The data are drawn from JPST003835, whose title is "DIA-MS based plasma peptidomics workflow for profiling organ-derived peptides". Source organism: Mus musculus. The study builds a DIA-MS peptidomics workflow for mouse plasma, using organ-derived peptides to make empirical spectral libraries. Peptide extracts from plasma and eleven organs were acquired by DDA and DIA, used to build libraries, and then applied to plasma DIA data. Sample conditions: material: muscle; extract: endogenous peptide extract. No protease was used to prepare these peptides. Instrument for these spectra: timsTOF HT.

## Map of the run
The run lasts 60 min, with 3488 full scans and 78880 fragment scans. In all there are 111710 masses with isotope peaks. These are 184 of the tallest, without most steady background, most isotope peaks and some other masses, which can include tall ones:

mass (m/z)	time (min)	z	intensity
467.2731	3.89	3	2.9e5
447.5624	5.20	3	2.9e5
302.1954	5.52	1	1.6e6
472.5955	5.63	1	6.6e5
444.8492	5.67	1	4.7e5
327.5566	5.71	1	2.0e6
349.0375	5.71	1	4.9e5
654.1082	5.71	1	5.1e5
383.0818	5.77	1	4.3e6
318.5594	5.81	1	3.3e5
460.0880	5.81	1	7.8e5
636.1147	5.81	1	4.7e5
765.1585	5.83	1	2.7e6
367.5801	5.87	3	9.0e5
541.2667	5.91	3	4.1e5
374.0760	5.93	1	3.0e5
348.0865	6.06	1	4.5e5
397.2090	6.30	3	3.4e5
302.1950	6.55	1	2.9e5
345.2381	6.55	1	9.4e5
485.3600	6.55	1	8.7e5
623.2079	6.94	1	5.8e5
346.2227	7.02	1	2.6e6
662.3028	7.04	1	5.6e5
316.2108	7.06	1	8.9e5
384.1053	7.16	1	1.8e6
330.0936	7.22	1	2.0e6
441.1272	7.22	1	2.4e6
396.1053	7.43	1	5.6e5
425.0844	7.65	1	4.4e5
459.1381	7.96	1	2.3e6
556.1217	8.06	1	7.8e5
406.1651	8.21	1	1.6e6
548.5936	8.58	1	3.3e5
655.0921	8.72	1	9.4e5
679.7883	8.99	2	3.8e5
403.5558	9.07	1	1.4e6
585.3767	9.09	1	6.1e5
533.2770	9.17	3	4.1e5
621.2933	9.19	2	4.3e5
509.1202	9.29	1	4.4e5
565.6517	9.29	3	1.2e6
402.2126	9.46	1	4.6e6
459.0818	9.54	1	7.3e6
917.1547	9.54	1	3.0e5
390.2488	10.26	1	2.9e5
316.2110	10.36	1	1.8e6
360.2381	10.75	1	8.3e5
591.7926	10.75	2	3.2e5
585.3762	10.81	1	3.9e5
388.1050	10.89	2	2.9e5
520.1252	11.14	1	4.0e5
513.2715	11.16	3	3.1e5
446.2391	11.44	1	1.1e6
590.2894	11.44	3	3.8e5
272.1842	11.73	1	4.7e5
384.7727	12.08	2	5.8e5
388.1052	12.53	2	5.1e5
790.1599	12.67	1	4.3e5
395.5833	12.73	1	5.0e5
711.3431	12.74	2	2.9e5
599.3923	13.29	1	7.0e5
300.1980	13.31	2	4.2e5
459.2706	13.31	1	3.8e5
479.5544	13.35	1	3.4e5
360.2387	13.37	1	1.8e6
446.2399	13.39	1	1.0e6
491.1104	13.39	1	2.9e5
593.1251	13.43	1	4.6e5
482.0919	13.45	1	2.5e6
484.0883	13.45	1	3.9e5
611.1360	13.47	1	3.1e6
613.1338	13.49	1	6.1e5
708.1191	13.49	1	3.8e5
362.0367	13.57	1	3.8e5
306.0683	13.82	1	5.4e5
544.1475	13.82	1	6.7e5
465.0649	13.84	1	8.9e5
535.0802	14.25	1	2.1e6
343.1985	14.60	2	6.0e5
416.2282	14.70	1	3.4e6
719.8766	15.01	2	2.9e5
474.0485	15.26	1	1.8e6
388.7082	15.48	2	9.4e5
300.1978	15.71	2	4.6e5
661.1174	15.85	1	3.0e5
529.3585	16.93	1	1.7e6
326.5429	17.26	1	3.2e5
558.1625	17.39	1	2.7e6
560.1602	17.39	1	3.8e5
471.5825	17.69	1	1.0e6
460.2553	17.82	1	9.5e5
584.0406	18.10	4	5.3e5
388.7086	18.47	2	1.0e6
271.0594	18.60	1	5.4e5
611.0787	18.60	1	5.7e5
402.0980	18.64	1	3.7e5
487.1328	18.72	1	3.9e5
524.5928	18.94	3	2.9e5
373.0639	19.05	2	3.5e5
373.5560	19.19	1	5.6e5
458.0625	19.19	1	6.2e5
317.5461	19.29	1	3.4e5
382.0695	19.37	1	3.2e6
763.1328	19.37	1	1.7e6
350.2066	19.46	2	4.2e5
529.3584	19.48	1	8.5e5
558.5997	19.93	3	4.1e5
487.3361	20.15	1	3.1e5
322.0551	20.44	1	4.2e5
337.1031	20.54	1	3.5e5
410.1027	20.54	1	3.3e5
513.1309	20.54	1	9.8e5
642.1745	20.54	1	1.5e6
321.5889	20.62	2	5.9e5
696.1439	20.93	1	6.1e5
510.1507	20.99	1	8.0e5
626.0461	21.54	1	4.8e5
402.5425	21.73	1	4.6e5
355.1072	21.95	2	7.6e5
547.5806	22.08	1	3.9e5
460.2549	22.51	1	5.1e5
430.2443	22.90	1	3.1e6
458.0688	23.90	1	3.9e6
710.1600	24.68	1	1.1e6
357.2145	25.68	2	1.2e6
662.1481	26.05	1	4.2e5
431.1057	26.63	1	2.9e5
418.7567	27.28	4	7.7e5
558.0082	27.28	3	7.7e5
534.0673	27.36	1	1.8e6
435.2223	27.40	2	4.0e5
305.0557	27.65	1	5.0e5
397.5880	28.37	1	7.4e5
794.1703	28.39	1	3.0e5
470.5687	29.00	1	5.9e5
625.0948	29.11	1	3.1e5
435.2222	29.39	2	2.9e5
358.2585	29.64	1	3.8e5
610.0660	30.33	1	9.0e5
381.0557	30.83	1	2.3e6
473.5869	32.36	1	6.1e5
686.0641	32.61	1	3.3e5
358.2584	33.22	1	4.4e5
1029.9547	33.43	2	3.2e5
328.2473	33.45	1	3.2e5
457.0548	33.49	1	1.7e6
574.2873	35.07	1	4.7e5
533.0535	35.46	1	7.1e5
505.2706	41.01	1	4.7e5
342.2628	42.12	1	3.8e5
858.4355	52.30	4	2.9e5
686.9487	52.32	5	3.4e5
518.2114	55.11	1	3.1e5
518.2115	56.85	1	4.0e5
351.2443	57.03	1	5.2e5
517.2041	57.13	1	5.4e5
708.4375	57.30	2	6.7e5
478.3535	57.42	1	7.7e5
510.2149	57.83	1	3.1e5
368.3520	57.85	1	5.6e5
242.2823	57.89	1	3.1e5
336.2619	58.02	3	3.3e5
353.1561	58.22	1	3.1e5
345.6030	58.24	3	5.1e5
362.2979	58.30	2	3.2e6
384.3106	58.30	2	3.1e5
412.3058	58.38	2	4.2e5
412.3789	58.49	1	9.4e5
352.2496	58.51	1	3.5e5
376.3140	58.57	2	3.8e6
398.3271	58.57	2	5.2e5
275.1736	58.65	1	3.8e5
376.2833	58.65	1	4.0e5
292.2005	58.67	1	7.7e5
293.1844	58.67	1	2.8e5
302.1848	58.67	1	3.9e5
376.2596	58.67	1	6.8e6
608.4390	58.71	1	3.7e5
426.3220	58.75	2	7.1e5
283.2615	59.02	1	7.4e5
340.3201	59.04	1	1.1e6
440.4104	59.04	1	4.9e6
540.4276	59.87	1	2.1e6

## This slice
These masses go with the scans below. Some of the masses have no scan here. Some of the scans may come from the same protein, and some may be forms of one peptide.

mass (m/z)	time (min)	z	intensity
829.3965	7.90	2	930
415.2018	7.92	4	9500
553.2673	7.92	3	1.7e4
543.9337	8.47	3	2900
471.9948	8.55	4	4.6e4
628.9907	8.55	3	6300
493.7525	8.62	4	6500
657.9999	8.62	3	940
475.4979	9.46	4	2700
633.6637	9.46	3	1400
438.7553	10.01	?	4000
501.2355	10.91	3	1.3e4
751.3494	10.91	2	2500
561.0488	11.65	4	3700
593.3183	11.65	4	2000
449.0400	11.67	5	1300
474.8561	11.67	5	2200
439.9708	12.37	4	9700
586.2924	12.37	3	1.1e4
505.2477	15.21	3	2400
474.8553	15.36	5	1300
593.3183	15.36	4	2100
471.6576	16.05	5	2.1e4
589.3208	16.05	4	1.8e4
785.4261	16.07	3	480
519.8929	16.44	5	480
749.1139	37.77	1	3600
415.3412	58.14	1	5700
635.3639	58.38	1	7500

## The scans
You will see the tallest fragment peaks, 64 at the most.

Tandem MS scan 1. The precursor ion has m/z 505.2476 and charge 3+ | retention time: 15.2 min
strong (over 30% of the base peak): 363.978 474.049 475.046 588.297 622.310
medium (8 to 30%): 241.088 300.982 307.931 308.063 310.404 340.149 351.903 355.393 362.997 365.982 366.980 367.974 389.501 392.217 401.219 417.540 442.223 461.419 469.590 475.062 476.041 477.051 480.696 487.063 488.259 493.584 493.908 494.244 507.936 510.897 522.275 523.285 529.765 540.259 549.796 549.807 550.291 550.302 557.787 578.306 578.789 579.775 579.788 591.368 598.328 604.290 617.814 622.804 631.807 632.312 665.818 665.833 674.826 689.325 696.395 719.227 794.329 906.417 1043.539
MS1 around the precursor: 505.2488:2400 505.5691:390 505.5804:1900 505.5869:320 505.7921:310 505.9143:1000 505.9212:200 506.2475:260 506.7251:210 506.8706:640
Putative peptide: LKMRGSQAGGGMSSF
Reliability: 0.90
From: Seminal vesicle secretory protein 5 (Svs5, P30933)
What each peak is: 340.149 is y3, 401.219 is b7++, 1043.539 is b11, 522.275 is b11++, 674.826 is b14++, 392.217 is b7-H2O++, 578.789 is b12-H2O++, 622.310 is b13-H2O++, 622.804 is b13-NH3++, 665.818 is b14-H2O++

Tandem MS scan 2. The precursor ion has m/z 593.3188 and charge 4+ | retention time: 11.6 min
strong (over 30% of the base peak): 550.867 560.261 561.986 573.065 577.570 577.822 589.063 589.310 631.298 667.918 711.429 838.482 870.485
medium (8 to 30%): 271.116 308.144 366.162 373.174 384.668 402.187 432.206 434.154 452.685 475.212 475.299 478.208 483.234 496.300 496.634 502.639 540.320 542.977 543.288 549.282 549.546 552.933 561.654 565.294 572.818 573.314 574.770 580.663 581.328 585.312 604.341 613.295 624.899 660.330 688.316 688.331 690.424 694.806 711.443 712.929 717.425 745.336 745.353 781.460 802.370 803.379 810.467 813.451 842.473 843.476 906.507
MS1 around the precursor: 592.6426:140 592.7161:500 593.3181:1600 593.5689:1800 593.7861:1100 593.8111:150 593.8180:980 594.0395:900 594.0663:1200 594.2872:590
Putative peptide: MRGSQAGGGM[+15.9949]SSFKTRVKSRIL
Reliability: 0.90
From: Seminal vesicle secretory protein 5 (Svs5, P30933)
What each peak is: 550.867 is y9++, 667.918 is y11++, 711.429 is y12++, 813.451 is y14++, 561.654 is y15+++, 870.485 is y16++, 580.663 is y16+++, 604.341 is y17+++, 432.206 is b4, 560.261 is b5, 631.298 is b6, 688.316 is b7, 745.336 is b8, 373.174 is b8++, 802.370 is b9, 475.212 is b10++, 781.460 is y14-CH4SO++, 838.482 is y16-CH4SO++, 613.295 is b6-H2O, 589.063 is p-NH3++++, 561.986 is y15+++ iso1, 589.310 is p-NH3++++ iso1

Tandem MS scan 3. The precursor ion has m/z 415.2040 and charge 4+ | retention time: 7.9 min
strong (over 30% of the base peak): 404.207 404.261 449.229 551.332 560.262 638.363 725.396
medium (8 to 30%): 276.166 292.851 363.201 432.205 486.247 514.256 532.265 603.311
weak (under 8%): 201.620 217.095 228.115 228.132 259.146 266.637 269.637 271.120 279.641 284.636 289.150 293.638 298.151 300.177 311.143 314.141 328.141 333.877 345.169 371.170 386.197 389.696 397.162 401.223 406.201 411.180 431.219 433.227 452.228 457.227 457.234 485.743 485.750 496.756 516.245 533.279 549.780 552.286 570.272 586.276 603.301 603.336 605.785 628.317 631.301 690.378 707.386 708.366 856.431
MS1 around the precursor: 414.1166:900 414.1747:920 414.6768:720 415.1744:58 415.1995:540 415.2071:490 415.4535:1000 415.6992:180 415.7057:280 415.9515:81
Against scan 2, the neutral mass is about 712.46 Da lighter. The peaks in common include scan 2's b4, b5 and b6. Moved by the same mass, divided by the ion's charge: that scan's y16++ to 514.256 (y10++ here).
Putative peptide: MRGSQAGGGMSSFKTR
Reliability: 0.99
From: Seminal vesicle secretory protein 5 (Svs5, P30933)
What each peak is: 276.166 is y2, 404.261 is y3, 551.332 is y4, 638.363 is y5, 725.396 is y6, 363.201 is y6++, 856.431 is y7, 457.234 is y8++, 485.743 is y9++, 514.256 is y10++, 549.780 is y11++, 345.169 is b3, 432.205 is b4, 560.262 is b5, 631.301 is b6, 707.386 is y6-H2O, 708.366 is y6-NH3, 271.120 is b2-NH3, 328.141 is b3-NH3, 404.207 is a4, 532.265 is a5, 603.301 is a6

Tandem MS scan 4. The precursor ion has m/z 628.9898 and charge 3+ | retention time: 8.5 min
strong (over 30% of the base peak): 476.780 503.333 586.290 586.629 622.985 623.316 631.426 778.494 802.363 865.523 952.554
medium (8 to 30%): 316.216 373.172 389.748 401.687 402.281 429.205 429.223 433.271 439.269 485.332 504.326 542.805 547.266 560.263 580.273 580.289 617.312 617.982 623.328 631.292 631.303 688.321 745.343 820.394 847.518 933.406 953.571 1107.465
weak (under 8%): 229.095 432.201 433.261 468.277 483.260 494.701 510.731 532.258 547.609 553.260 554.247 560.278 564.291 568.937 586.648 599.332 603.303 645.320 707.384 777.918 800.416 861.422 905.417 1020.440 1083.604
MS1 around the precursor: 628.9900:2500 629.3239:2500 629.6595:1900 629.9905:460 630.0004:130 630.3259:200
Against scan 3, this peptide measures about 227.16 Da heavier. The peaks in common include scan 3's b4, b5 and b6. Moved by the same mass: that scan's y2 to 503.333 (y4 here), y3 to 631.426 (y5 here), y4 to 778.494 (y6 here), y5 to 865.523 (y7 here), y6 to 952.554 (y8 here).
Putative peptide: MRGSQAGGGMSSFKTRVK
Reliability: 0.99
From: Seminal vesicle secretory protein 5 (Svs5, P30933)
What each peak is: 402.281 is y3, 503.333 is y4, 631.426 is y5, 316.216 is y5++, 778.494 is y6, 389.748 is y6++, 865.523 is y7, 433.271 is y7++, 952.554 is y8, 476.780 is y8++, 1083.604 is y9, 599.332 is y11++, 432.201 is b4, 560.263 is b5, 631.303 is b6, 688.321 is b7, 745.343 is b8, 373.172 is b8++, 802.363 is b9, 401.687 is b9++, 933.406 is b10, 1020.440 is b11, 510.731 is b11++, 1107.465 is b12, 554.247 is b12++, 820.394 is b16++, 847.518 is y7-H2O, 468.277 is y8-NH3++, 861.422 is b17-NH3++, 603.303 is a6, 622.985 is p-H2O+++, 623.316 is p-NH3+++, 429.223 is internal-RGSQ

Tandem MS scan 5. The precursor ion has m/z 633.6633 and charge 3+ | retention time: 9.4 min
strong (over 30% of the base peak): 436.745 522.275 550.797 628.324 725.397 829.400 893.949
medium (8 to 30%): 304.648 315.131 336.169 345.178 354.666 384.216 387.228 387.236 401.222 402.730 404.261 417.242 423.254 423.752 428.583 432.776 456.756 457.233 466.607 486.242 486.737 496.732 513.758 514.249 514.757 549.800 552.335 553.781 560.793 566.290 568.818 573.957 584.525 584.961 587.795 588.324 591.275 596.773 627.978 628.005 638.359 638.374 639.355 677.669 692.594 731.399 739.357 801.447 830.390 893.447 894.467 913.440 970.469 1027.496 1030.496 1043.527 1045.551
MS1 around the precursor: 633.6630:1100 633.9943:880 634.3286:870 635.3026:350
Compared with scan 3, this peptide measures about 241.18 Da heavier. Shared peaks include scan 3's y3, y5, y6, y8++ and y10++. Moved by the same mass: that scan's b5 to 801.447 (b7 here).
Putative peptide: LKMRGSQAGGGMSSFKTR
Reliability: 0.99
From: Seminal vesicle secretory protein 5 (Svs5, P30933)
What each peak is: 404.261 is y3, 638.359 is y5, 725.397 is y6, 913.440 is y8, 457.233 is y8++, 970.469 is y9, 1027.496 is y10, 514.249 is y10++, 829.400 is y16++, 893.447 is y17++, 801.447 is b7, 401.222 is b7++, 436.745 is b8++, 1043.527 is b11, 522.275 is b11++, 587.795 is b12++, 387.236 is y3-NH3, 513.758 is b11-NH3++, 739.357 is b15-H2O++, 627.978 is p-NH3+++

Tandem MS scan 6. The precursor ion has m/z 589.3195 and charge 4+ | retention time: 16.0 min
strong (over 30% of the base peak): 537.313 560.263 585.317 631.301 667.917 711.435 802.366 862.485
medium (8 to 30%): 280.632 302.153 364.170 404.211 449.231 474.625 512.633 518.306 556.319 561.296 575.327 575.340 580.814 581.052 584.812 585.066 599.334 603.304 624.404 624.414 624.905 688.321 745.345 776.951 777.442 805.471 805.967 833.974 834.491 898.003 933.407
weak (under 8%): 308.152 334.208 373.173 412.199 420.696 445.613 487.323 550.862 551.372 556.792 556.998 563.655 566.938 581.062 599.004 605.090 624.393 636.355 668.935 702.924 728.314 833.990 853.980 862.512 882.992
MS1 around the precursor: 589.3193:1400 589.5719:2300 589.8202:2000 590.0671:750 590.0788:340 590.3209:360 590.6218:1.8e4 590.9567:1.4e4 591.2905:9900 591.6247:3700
Compared with scan 2, the neutral mass is about 16.00 Da lighter. The peaks in common include that scan's b6, b7, b8, b8++, b9, y9++, y11++ and y12++. Shifted by that mass, divided by the ion's charge: that scan's y14++ to 805.471, y15+++ to 556.319, y16++ to 862.485, y16+++ to 575.327, y17+++ to 599.004.
Putative peptide: MRGSQAGGGMSSFKTRVKSRIL
Reliability: 0.90
From: Seminal vesicle secretory protein 5 (Svs5, P30933)
What each peak is: 550.862 is y9++, 624.404 is y10++, 667.917 is y11++, 445.613 is y11+++, 711.435 is y12++, 474.625 is y12+++, 776.951 is y13++, 518.306 is y13+++, 805.471 is y14++, 537.313 is y14+++, 833.974 is y15++, 556.319 is y15+++, 862.485 is y16++, 575.327 is y16+++, 898.003 is y17++, 599.004 is y17+++, 560.263 is b5, 280.632 is b5++, 631.301 is b6, 688.321 is b7, 745.345 is b8, 373.173 is b8++, 802.366 is b9, 933.407 is b10, 702.924 is y12-NH3++, 853.980 is y16-NH3++, 728.314 is b8-NH3, 364.170 is b8-H2O++, 603.304 is a6, 584.812 is p-H2O++++, 585.066 is p-NH3++++, 585.317 is p-NH3++++ iso1, 599.334 is y17+++ iso1, 624.905 is y10++ iso1, 805.967 is y14++ iso1

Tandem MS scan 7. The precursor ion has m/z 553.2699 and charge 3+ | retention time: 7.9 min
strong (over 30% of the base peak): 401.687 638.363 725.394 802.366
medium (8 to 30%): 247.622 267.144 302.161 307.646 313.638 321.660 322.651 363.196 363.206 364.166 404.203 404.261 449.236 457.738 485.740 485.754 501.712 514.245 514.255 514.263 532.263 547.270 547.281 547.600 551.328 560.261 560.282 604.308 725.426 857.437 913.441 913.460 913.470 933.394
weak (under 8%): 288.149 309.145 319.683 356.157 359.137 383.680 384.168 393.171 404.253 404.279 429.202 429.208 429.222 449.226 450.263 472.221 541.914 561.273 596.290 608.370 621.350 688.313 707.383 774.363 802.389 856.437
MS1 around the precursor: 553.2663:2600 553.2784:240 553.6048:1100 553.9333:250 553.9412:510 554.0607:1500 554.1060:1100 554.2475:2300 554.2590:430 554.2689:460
Same neutral mass as scan 3, at another charge and at about the same time. The peaks in common include scan 3's y3, y4, y5, y6, y6++, y7, y9++ and y10++.
Putative peptide: MRGSQAGGGMSSFKTR
Reliability: 0.99
From: Seminal vesicle secretory protein 5 (Svs5, P30933)
What each peak is: 404.261 is y3, 551.328 is y4, 638.363 is y5, 319.683 is y5++, 725.394 is y6, 363.196 is y6++, 856.437 is y7, 913.460 is y8, 485.740 is y9++, 514.255 is y10++, 288.149 is b2, 560.261 is b5, 688.313 is b7, 802.366 is b9, 401.687 is b9++, 933.394 is b10, 707.383 is y6-H2O, 364.166 is b8-H2O++, 393.171 is b9-NH3++, 501.712 is b11-H2O++, 532.263 is a5, 774.363 is a9, 547.270 is p-H2O+++, 547.600 is p-NH3+++, 429.222 is internal-RGSQ

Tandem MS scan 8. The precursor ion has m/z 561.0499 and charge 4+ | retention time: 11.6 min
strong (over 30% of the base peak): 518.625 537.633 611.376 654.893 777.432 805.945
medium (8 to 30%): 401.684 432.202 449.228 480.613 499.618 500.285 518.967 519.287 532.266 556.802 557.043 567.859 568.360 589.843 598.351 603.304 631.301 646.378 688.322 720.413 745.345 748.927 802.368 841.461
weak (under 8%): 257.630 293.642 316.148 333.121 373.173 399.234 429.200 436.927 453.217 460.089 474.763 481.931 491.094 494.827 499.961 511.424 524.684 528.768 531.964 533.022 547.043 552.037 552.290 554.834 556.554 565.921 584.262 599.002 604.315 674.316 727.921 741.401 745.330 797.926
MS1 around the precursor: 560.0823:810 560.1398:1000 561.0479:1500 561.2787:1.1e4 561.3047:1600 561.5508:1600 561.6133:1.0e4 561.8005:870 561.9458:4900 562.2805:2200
Compared with scan 6, this peptide measures about 113.08 Da lighter. Shared peaks include that scan's b6, b7, b8, b8++ and b9. Moved by the same mass, divided by the ion's charge: scan 6's y10++ to 567.859 (y9++ here), y11++ to 611.376 (y10++ here), y12++ to 654.893 (y11++ here), y12+++ to 436.927 (y11+++ here), y13++ to 720.413 (y12++ here).
Putative peptide: MRGSQAGGGMSSFKTRVKSRI
Reliability: 0.90
From: Seminal vesicle secretory protein 5 (Svs5, P30933)
What each peak is: 567.859 is y9++, 611.376 is y10++, 654.893 is y11++, 436.927 is y11+++, 720.413 is y12++, 480.613 is y12+++, 748.927 is y13++, 499.618 is y13+++, 777.432 is y14++, 518.625 is y14+++, 805.945 is y15++, 537.633 is y15+++, 841.461 is y16++, 432.202 is b4, 631.301 is b6, 316.148 is b6++, 688.322 is b7, 745.345 is b8, 373.173 is b8++, 802.368 is b9, 401.684 is b9++, 646.378 is y11-NH3++, 603.304 is a6, 556.554 is p-H2O++++, 556.802 is p-NH3++++, 333.121 is internal-GGMS, 568.360 is y9++ iso1

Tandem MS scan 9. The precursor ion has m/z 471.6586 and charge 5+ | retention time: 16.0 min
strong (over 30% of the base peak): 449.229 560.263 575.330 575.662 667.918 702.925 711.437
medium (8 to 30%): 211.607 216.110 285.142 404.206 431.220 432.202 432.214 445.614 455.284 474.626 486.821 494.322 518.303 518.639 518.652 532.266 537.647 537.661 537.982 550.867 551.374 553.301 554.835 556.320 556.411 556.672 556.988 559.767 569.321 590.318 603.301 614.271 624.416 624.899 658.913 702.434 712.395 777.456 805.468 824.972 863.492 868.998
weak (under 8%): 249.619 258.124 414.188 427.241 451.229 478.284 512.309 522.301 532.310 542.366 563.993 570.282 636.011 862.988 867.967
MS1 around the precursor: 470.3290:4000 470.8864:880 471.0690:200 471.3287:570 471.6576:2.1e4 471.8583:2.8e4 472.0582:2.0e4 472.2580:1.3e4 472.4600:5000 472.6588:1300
The same neutral mass as scan 6, at another charge and at about the same time. Recurring here: scan 6's y11++, y11+++, y12++, y12+++, y13+++, y14++, y15+++ and y16+++.
Putative peptide: MRGSQAGGGMSSFKTRVKSRIL
Reliability: 0.90
From: Seminal vesicle secretory protein 5 (Svs5, P30933)
What each peak is: 486.821 is y8++, 550.867 is y9++, 667.918 is y11++, 445.614 is y11+++, 711.437 is y12++, 474.626 is y12+++, 518.303 is y13+++, 805.468 is y14++, 556.320 is y15+++, 575.330 is y16+++, 432.202 is b4, 560.263 is b5, 658.913 is y11-H2O++, 702.434 is y12-H2O++, 702.925 is y12-NH3++, 824.972 is y15-H2O++, 414.188 is b4-H2O, 614.271 is b6-NH3, 404.206 is a4, 532.266 is a5, 518.639 is y13+++ iso1, 575.662 is y16+++ iso1

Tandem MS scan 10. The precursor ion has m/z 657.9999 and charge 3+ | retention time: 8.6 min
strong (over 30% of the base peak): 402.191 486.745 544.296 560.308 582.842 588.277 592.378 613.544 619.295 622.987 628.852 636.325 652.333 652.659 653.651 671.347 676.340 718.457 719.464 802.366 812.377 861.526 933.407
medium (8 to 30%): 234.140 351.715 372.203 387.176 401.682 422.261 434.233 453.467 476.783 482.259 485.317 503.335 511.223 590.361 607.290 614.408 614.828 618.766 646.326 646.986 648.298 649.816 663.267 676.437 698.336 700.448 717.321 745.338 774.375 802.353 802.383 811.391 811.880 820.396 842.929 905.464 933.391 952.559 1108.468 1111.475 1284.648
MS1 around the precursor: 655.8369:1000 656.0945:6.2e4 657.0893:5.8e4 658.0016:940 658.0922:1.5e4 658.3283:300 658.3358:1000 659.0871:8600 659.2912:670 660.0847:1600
Compared with scan 4, this peptide measures about 87.03 Da heavier. Recurring here: scan 4's b8, b9, b9++, b10 and b16++. Shifted by that mass, divided by the ion's charge: scan 4's y4 to 590.361 (y5 here), y5 to 718.457 (y6 here), y7 to 952.559 (y8 here), y7++ to 476.783 (y8++ here).
Putative peptide: MRGSQAGGGMSSFKTRVKS
Reliability: 0.99
From: Seminal vesicle secretory protein 5 (Svs5, P30933)
What each peak is: 590.361 is y5, 718.457 is y6, 952.559 is y8, 476.783 is y8++, 1284.648 is y12, 671.347 is y13++, 842.929 is y17++, 745.338 is b8, 802.366 is b9, 401.682 is b9++, 933.407 is b10, 820.396 is b16++, 700.448 is y6-H2O, 618.766 is b13-H2O++, 811.391 is b16-H2O++, 811.880 is b16-NH3++, 652.333 is p-NH3+++, 485.317 is internal-KTRV, 812.377 is b16-NH3++ iso1

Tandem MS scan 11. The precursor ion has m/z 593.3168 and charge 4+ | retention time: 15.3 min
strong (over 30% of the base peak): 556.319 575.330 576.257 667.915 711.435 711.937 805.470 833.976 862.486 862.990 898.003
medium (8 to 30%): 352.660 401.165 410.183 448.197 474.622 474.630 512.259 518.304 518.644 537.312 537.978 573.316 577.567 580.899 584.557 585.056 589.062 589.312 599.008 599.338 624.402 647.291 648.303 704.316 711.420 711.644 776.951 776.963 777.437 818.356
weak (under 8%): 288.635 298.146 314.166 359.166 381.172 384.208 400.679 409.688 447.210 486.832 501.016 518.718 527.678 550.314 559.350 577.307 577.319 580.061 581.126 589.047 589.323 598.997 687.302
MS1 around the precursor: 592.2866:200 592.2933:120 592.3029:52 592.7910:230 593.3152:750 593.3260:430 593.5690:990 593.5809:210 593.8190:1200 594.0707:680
Relative to scan 9, the neutral mass is about 15.98 Da heavier. Shared peaks include that scan's y11++, y12++, y12+++, y13+++, y14++, y15+++ and y16+++. Shifted by that mass: that scan's b5 to 576.257.
Putative peptide: M[+15.9949]RGSQAGGGMSSFKTRVKSRIL
Reliability: 0.90
From: Seminal vesicle secretory protein 5 (Svs5, P30933)
What each peak is: 624.402 is y10++, 667.915 is y11++, 711.435 is y12++, 474.622 is y12+++, 776.951 is y13++, 518.304 is y13+++, 805.470 is y14++, 537.312 is y14+++, 833.976 is y15++, 556.319 is y15+++, 862.486 is y16++, 575.330 is y16+++, 898.003 is y17++, 599.008 is y17+++, 448.197 is b4, 576.257 is b5, 288.635 is b5++, 647.291 is b6, 704.316 is b7, 352.660 is b7++, 381.172 is b8++, 818.356 is b9, 409.688 is b9++, 518.718 is b11++, 512.259 is b5-CH4SO, 400.679 is b9-H2O++, 401.165 is b9-NH3++, 577.319 is p-CH4SO++++, 589.062 is p-NH3++++, 577.567 is p-CH4SO++++ iso1, 589.312 is p-NH3++++ iso1, 599.338 is y17+++ iso1, 711.937 is y12++ iso1, 862.990 is y16++ iso1

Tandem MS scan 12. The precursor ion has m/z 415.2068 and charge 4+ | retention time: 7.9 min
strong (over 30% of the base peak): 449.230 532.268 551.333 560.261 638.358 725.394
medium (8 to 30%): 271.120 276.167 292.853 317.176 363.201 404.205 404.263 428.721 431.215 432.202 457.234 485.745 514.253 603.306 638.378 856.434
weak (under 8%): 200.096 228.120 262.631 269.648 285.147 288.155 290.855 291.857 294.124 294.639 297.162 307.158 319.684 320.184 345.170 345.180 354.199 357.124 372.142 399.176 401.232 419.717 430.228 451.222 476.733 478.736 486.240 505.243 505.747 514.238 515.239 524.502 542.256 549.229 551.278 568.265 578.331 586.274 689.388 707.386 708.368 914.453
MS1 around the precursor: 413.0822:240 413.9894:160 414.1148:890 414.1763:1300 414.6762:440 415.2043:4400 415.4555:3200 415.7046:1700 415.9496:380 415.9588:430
The same neutral mass as scan 7, at another charge and at about the same time. Shared peaks include that scan's y4, y5, y5++, y6, y6++, y7, y9++ and y10++.
Putative peptide: MRGSQAGGGMSSFKTR
Reliability: 0.90
From: Seminal vesicle secretory protein 5 (Svs5, P30933)
What each peak is: 276.167 is y2, 404.263 is y3, 551.333 is y4, 638.358 is y5, 319.684 is y5++, 725.394 is y6, 363.201 is y6++, 856.434 is y7, 428.721 is y7++, 457.234 is y8++, 485.745 is y9++, 514.253 is y10++, 345.170 is b3, 432.202 is b4, 560.261 is b5, 707.386 is y6-H2O, 708.368 is y6-NH3, 354.199 is y6-H2O++, 419.717 is y7-H2O++, 476.733 is y9-H2O++, 505.243 is y10-H2O++, 271.120 is b2-NH3, 542.256 is b5-H2O, 317.176 is a3, 404.205 is a4, 532.268 is a5, 505.747 is y10-H2O++ iso1

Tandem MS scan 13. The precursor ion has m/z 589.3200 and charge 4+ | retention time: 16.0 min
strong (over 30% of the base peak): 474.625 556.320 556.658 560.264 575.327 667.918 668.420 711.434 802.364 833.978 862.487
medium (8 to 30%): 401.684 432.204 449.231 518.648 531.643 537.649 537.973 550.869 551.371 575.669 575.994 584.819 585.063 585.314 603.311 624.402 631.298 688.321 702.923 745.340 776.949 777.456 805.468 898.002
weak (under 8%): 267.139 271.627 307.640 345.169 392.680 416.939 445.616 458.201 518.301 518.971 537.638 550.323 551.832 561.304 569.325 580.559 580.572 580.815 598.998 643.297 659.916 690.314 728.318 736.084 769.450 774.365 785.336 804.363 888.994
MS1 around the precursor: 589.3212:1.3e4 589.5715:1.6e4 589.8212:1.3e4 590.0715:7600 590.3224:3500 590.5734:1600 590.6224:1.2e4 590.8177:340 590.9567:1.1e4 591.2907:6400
Same precursor as scan 6 and at about the same time. Recurring here: that scan's y13+++, y14++, y15++, y15+++, y16++, y16+++, y17++ and y17+++.
Putative peptide: MRGSQAGGGMSSFKTRVKSRIL
Reliability: 0.99
From: Seminal vesicle secretory protein 5 (Svs5, P30933)
What each peak is: 550.869 is y9++, 624.402 is y10++, 667.918 is y11++, 445.616 is y11+++, 711.434 is y12++, 474.625 is y12+++, 776.949 is y13++, 518.301 is y13+++, 805.468 is y14++, 833.978 is y15++, 556.320 is y15+++, 862.487 is y16++, 575.327 is y16+++, 898.002 is y17++, 598.998 is y17+++, 345.169 is b3, 432.204 is b4, 560.264 is b5, 631.298 is b6, 688.321 is b7, 745.340 is b8, 802.364 is b9, 401.684 is b9++, 702.923 is y12-NH3++, 888.994 is y17-H2O++, 271.627 is b5-H2O++, 307.640 is b6-NH3++, 728.318 is b8-NH3, 785.336 is b9-NH3, 392.680 is b9-H2O++, 458.201 is b10-H2O++, 774.365 is a9, 584.819 is p-H2O++++, 585.063 is p-NH3++++, 551.371 is y9++ iso1, 556.658 is y15+++ iso1, 585.314 is p-NH3++++ iso1, 668.420 is y11++ iso1, 777.456 is y13++ iso1

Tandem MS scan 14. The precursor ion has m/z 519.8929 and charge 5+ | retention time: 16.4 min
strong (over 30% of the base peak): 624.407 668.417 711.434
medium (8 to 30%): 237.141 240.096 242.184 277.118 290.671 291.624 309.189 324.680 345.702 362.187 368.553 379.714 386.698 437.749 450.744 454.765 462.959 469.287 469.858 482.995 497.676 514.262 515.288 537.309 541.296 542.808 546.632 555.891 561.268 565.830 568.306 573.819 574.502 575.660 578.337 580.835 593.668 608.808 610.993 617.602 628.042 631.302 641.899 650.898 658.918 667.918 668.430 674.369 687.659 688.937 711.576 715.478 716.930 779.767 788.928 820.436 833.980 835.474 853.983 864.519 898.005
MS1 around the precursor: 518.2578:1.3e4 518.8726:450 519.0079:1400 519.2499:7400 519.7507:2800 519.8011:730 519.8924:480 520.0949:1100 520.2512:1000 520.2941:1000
Against scan 13, the neutral mass is about 241.18 Da heavier. Recurring here: scan 13's y10++, y11++, y12++, y15++ and y17++.
Putative peptide: LKMRGSQAGGGMSSFKTRVKSRIL
Reliability: 0.90
From: Seminal vesicle secretory protein 5 (Svs5, P30933)
What each peak is: 715.478 is y6, 624.407 is y10++, 667.918 is y11++, 711.434 is y12++, 537.309 is y14+++, 833.980 is y15++, 898.005 is y17++, 242.184 is b2, 631.302 is b13++, 658.918 is y11-H2O++, 853.983 is y16-NH3++

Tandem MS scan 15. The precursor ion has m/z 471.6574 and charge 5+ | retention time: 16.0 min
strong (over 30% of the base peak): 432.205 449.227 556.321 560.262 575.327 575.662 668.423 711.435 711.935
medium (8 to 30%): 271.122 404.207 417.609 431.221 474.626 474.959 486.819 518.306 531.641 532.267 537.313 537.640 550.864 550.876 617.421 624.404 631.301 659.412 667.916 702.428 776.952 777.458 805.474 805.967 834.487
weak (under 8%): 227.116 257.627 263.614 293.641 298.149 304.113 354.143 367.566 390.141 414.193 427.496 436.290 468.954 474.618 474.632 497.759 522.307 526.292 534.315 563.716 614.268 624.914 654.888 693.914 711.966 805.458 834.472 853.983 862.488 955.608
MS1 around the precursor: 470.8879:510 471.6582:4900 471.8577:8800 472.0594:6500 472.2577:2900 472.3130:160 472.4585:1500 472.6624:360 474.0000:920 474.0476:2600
The same neutral mass as scan 13, in a different charge state and at about the same time. Recurring here: that scan's y12++, y12+++, y13++, y13+++, y14++, y15+++, y16++ and y16+++.
Putative peptide: MRGSQAGGGMSSFKTRVKSRIL
Reliability: 0.99
From: Seminal vesicle secretory protein 5 (Svs5, P30933)
What each peak is: 486.819 is y8++, 550.864 is y9++, 624.404 is y10++, 667.916 is y11++, 711.435 is y12++, 474.626 is y12+++, 776.952 is y13++, 518.306 is y13+++, 805.458 is y14++, 537.313 is y14+++, 556.321 is y15+++, 862.488 is y16++, 575.327 is y16+++, 432.205 is b4, 560.262 is b5, 631.301 is b6, 955.608 is y8-NH3, 659.412 is y11-NH3++, 702.428 is y12-H2O++, 853.983 is y16-NH3++, 271.122 is b2-NH3, 414.193 is b4-H2O, 614.268 is b6-NH3, 404.207 is a4, 532.267 is a5, 575.662 is y16+++ iso1, 668.423 is y11++ iso1, 711.935 is y12++ iso1, 777.458 is y13++ iso1

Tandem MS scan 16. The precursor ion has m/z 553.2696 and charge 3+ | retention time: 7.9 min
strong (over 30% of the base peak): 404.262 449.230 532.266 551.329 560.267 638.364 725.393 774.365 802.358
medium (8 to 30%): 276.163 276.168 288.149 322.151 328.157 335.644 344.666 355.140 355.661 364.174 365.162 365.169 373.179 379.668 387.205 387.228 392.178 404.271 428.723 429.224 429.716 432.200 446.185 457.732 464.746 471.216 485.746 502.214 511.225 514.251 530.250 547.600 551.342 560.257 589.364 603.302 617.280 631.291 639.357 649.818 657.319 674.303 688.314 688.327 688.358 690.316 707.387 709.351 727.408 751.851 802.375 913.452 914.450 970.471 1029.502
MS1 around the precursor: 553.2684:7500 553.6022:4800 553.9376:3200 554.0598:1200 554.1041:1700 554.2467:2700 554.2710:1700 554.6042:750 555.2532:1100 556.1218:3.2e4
Same neutral mass as scan 3, at another charge and at about the same time. The peaks in common include scan 3's b6, y2, y3, y4, y5, y6, y9++ and y10++.
Putative peptide: MRGSQAGGGMSSFKTR
Reliability: 0.99
From: Seminal vesicle secretory protein 5 (Svs5, P30933)
What each peak is: 276.168 is y2, 404.262 is y3, 551.329 is y4, 638.364 is y5, 725.393 is y6, 428.723 is y7++, 913.452 is y8, 970.471 is y9, 485.746 is y9++, 514.251 is y10++, 657.319 is y13++, 288.149 is b2, 432.200 is b4, 560.257 is b5, 631.291 is b6, 688.314 is b7, 344.666 is b7++, 373.179 is b8++, 802.358 is b9, 387.228 is y3-NH3, 707.387 is y6-H2O, 364.174 is b8-H2O++, 502.214 is b11-NH3++, 532.266 is a5, 603.302 is a6, 774.365 is a9, 547.600 is p-NH3+++, 914.450 is y8 iso1

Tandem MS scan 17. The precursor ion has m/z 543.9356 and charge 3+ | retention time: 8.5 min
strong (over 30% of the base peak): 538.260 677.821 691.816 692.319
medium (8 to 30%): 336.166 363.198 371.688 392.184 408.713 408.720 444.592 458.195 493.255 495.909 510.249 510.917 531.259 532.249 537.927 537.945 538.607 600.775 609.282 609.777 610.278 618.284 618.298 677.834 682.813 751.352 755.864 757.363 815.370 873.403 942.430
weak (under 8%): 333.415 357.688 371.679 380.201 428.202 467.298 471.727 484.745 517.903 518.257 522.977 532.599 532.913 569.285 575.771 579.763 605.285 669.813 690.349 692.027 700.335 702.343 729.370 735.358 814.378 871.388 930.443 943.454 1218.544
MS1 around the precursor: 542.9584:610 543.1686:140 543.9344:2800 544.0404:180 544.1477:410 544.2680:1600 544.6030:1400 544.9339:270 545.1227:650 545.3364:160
Putative peptide: KMRGSQAGGGMSSFKT
Reliability: 0.99
From: Seminal vesicle secretory protein 5 (Svs5, P30933)
What each peak is: 569.285 is y5, 700.335 is y6, 757.363 is y7, 814.378 is y8, 871.388 is y9, 942.430 is y10, 471.727 is y10++, 751.352 is y15++, 380.201 is b7++, 408.713 is b8++, 930.443 is b10, 531.259 is b11++, 618.284 is b13++, 691.816 is b14++, 755.864 is b15++, 336.166 is b6-NH3++, 371.688 is b7-NH3++, 1218.544 is b13-NH3, 609.282 is b13-H2O++, 609.777 is b13-NH3++, 682.813 is b14-H2O++, 537.927 is p-H2O+++, 538.260 is p-NH3+++, 692.319 is b14++ iso1

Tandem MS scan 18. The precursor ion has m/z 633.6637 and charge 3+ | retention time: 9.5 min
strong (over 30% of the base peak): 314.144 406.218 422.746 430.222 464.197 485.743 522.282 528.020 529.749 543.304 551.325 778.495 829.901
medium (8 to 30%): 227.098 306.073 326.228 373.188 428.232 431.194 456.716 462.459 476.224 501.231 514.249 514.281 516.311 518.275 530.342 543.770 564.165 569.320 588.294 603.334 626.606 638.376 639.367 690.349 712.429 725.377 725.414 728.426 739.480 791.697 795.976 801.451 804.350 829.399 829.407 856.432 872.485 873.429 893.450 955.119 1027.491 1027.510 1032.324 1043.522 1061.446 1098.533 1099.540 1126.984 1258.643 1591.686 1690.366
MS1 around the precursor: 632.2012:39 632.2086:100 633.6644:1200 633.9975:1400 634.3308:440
Same precursor as scan 5 and at about the same time. The peaks in common include that scan's b7, b11, b11++, y10, y10++, y16++ and y17++.
Putative peptide: LKMRGSQAGGGMSSFKTR
Reliability: 0.90
From: Seminal vesicle secretory protein 5 (Svs5, P30933)
What each peak is: 551.325 is y4, 856.432 is y7, 485.743 is y9++, 1027.491 is y10, 514.249 is y10++, 1098.533 is y11, 829.399 is y16++, 893.450 is y17++, 801.451 is b7, 872.485 is b8, 1043.522 is b11, 522.282 is b11++, 569.320 is b5-NH3, 428.232 is b8-NH3++, 314.144 is internal-QAGG, 829.901 is y16++ iso1, 1099.540 is y11 iso1

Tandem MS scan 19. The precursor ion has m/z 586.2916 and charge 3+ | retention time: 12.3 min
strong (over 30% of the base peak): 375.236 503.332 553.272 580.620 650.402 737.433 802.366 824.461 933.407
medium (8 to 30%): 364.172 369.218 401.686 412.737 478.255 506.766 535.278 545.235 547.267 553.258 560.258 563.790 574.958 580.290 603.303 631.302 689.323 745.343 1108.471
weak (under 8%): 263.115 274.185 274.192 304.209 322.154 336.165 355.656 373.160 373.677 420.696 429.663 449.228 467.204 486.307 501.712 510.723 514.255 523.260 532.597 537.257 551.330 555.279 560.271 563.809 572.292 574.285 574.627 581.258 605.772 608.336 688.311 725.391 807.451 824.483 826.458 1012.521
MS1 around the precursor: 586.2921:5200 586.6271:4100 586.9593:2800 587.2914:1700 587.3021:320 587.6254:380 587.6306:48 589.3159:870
Against scan 12, the neutral mass is about 99.05 Da heavier. Shared peaks include scan 12's b5. Moved by the same mass, divided by the ion's charge: that scan's y4 to 650.402 (y5 here), y5++ to 369.218 (y6++ here), y6 to 824.461 (y7 here), y6++ to 412.737 (y7++ here), y7++ to 478.255 (y8++ here).
Putative peptide: MRGSQAGGGMSSFKTRV
Reliability: 0.99
From: Seminal vesicle secretory protein 5 (Svs5, P30933)
What each peak is: 274.185 is y2, 375.236 is y3, 503.332 is y4, 650.402 is y5, 737.433 is y6, 369.218 is y6++, 824.461 is y7, 412.737 is y7++, 478.255 is y8++, 1012.521 is y9, 506.766 is y9++, 535.278 is y10++, 563.790 is y11++, 560.258 is b5, 631.302 is b6, 688.311 is b7, 745.343 is b8, 802.366 is b9, 401.686 is b9++, 933.407 is b10, 467.204 is b10++, 510.723 is b11++, 486.307 is y4-NH3, 807.451 is y7-NH3, 555.279 is y11-NH3++, 364.172 is b8-H2O++, 501.712 is b11-H2O++, 545.235 is b12-H2O++, 603.303 is a6, 580.290 is p-H2O+++, 580.620 is p-NH3+++

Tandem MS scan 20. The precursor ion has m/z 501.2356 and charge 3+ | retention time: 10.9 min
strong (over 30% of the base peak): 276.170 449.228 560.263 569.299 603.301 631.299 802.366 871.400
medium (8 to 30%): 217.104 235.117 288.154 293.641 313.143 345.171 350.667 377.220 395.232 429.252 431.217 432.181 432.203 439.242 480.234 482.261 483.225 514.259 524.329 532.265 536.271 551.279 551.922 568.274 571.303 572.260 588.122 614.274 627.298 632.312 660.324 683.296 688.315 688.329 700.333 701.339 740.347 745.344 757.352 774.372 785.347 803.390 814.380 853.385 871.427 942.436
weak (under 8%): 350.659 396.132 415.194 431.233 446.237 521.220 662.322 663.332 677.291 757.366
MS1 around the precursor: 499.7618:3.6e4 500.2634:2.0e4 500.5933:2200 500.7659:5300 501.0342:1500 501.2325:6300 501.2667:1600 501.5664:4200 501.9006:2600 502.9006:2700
Relative to scan 17, the neutral mass is about 128.10 Da lighter. Recurring here: scan 17's y6, y7, y8, y9 and y10.
Putative peptide: MRGSQAGGGMSSFKT
Reliability: 0.99
From: Seminal vesicle secretory protein 5 (Svs5, P30933)
What each peak is: 395.232 is y3, 482.261 is y4, 569.299 is y5, 700.333 is y6, 350.667 is y6++, 757.352 is y7, 814.380 is y8, 871.400 is y9, 942.436 is y10, 288.154 is b2, 345.171 is b3, 432.203 is b4, 560.263 is b5, 631.299 is b6, 688.315 is b7, 745.344 is b8, 802.366 is b9, 377.220 is y3-H2O, 551.279 is y5-H2O, 853.385 is y9-H2O, 614.274 is b6-NH3, 532.265 is a5, 603.301 is a6, 660.324 is a7, 774.372 is a9, 276.170 is internal-FK

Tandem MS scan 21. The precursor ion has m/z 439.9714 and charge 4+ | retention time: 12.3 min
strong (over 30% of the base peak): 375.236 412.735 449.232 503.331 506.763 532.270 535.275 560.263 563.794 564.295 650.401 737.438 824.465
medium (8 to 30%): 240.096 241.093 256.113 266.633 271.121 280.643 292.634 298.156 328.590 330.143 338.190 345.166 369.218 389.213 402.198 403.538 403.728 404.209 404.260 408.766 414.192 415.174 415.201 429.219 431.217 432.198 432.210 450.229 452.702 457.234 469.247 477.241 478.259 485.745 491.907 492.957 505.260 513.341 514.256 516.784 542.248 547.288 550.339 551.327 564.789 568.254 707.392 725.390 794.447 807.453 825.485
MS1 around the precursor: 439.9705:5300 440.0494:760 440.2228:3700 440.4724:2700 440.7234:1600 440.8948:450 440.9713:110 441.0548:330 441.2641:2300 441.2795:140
Same neutral mass as scan 19, at another charge and at about the same time. Shared peaks include that scan's y6, y6++, y7, y7++, y8++, y9++, y10++ and y11++.
Putative peptide: MRGSQAGGGMSSFKTRV
Reliability: 0.99
From: Seminal vesicle secretory protein 5 (Svs5, P30933)
What each peak is: 375.236 is y3, 503.331 is y4, 650.401 is y5, 737.438 is y6, 369.218 is y6++, 824.465 is y7, 412.735 is y7++, 478.259 is y8++, 506.763 is y9++, 535.275 is y10++, 563.794 is y11++, 345.166 is b3, 432.198 is b4, 560.263 is b5, 403.728 is y7-H2O++, 469.247 is y8-H2O++, 271.121 is b2-NH3, 414.192 is b4-H2O, 415.174 is b4-NH3, 542.248 is b5-H2O, 404.209 is a4, 532.270 is a5, 429.219 is internal-RGSQ

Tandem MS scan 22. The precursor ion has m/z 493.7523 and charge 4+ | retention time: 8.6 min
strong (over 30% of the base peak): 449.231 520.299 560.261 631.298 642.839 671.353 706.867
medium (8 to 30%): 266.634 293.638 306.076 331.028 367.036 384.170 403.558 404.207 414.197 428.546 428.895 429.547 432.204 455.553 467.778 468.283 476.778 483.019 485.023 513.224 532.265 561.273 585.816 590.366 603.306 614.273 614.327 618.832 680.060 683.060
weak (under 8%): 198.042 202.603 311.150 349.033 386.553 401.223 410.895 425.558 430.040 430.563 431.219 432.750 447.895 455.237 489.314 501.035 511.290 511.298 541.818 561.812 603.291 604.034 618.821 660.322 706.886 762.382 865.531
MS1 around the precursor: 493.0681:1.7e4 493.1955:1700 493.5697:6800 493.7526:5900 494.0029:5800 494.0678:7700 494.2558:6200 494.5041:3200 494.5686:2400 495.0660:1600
Same neutral mass as scan 10, in a different charge state and at about the same time. Shared peaks include that scan's y5, y8++ and y13++.
Putative peptide: MRGSQAGGGMSSFKTRVKS
Reliability: 0.99
From: Seminal vesicle secretory protein 5 (Svs5, P30933)
What each peak is: 489.314 is y4, 590.366 is y5, 865.531 is y7, 476.778 is y8++, 520.299 is y9++, 585.816 is y10++, 614.327 is y11++, 642.839 is y12++, 428.895 is y12+++, 671.353 is y13++, 447.895 is y13+++, 706.867 is y14++, 432.204 is b4, 560.261 is b5, 631.298 is b6, 467.778 is y8-H2O++, 511.290 is y9-H2O++, 762.382 is y15-NH3++, 414.197 is b4-H2O, 614.273 is b6-NH3, 404.207 is a4, 532.265 is a5, 603.306 is a6, 468.283 is y8-H2O++ iso1

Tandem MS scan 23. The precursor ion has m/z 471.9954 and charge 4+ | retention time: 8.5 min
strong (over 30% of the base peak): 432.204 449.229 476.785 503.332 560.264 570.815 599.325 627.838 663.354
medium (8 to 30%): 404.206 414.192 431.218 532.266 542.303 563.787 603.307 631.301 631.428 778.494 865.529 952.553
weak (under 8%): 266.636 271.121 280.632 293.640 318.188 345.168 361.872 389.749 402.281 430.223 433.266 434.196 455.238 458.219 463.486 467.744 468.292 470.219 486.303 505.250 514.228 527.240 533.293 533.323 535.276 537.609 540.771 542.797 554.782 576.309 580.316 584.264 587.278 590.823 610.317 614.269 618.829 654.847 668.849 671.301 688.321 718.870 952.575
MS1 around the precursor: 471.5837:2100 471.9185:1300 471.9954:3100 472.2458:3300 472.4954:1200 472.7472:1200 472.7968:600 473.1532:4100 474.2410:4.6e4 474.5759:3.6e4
Same neutral mass as scan 4, at another charge and at about the same time. The peaks in common include scan 4's y5, y6, y6++, y7, y7++, y8, y8++ and y11++.
Putative peptide: MRGSQAGGGMSSFKTRVK
Reliability: 0.99
From: Seminal vesicle secretory protein 5 (Svs5, P30933)
What each peak is: 402.281 is y3, 503.332 is y4, 631.428 is y5, 778.494 is y6, 389.749 is y6++, 865.529 is y7, 433.266 is y7++, 952.553 is y8, 476.785 is y8++, 318.188 is y8+++, 542.303 is y9++, 361.872 is y9+++, 570.815 is y10++, 599.325 is y11++, 627.838 is y12++, 663.354 is y13++, 345.168 is b3, 432.204 is b4, 560.264 is b5, 280.632 is b5++, 631.301 is b6, 688.321 is b7, 486.303 is y4-NH3, 533.293 is y9-H2O++, 590.823 is y11-NH3++, 618.829 is y12-H2O++, 654.847 is y13-NH3++, 718.870 is y14-NH3++, 271.121 is b2-NH3, 414.192 is b4-H2O, 614.269 is b6-NH3, 671.301 is b7-NH3, 404.206 is a4, 532.266 is a5, 603.307 is a6, 467.744 is p-NH3++++, 533.323 is internal-FKTR

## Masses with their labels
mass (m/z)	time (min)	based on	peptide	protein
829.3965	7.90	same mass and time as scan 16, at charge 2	MRGSQAGGGMSSFKTR	Svs5
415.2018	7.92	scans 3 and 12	MRGSQAGGGMSSFKTR	Svs5
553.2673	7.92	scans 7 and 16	MRGSQAGGGMSSFKTR	Svs5
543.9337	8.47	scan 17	KMRGSQAGGGMSSFKT	Svs5
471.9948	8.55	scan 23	MRGSQAGGGMSSFKTRVK	Svs5
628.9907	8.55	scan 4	MRGSQAGGGMSSFKTRVK	Svs5
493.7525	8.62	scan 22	MRGSQAGGGMSSFKTRVKS	Svs5
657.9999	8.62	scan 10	MRGSQAGGGMSSFKTRVKS	Svs5
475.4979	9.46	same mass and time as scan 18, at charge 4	LKMRGSQAGGGMSSFKTR	Svs5
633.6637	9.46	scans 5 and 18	LKMRGSQAGGGMSSFKTR	Svs5
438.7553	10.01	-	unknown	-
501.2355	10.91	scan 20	MRGSQAGGGMSSFKT	Svs5
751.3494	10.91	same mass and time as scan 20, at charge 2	MRGSQAGGGMSSFKT	Svs5
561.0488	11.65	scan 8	MRGSQAGGGMSSFKTRVKSRI	Svs5
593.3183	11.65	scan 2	MRGSQAGGGM[+15.9949]SSFKTRVKSRIL	Svs5
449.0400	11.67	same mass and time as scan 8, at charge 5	MRGSQAGGGMSSFKTRVKSRI	Svs5
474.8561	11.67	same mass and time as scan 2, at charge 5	MRGSQAGGGM[+15.9949]SSFKTRVKSRIL	Svs5
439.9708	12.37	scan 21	MRGSQAGGGMSSFKTRV	Svs5
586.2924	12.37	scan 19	MRGSQAGGGMSSFKTRV	Svs5
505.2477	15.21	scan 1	LKMRGSQAGGGMSSF	Svs5
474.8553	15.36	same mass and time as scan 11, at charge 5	M[+15.9949]RGSQAGGGMSSFKTRVKSRIL	Svs5
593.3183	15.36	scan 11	M[+15.9949]RGSQAGGGMSSFKTRVKSRIL	Svs5
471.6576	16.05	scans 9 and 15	MRGSQAGGGMSSFKTRVKSRIL	Svs5
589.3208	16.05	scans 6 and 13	MRGSQAGGGMSSFKTRVKSRIL	Svs5
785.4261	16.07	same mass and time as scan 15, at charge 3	MRGSQAGGGMSSFKTRVKSRIL	Svs5
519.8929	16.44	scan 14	LKMRGSQAGGGMSSFKTRVKSRIL	Svs5
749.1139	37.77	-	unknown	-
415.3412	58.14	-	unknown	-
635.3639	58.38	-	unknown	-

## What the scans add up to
- Scans 1, 2, 3, 4, 5, 6, 7, 8, 9, 10, 11, 12, 13, 14, 15, 16, 17, 18, 19, 20, 21, 22 and 23: 11 peptides of Seminal vesicle secretory protein 5 (Svs5, P30933). These scans cover residues 98-121 of its 122 residues.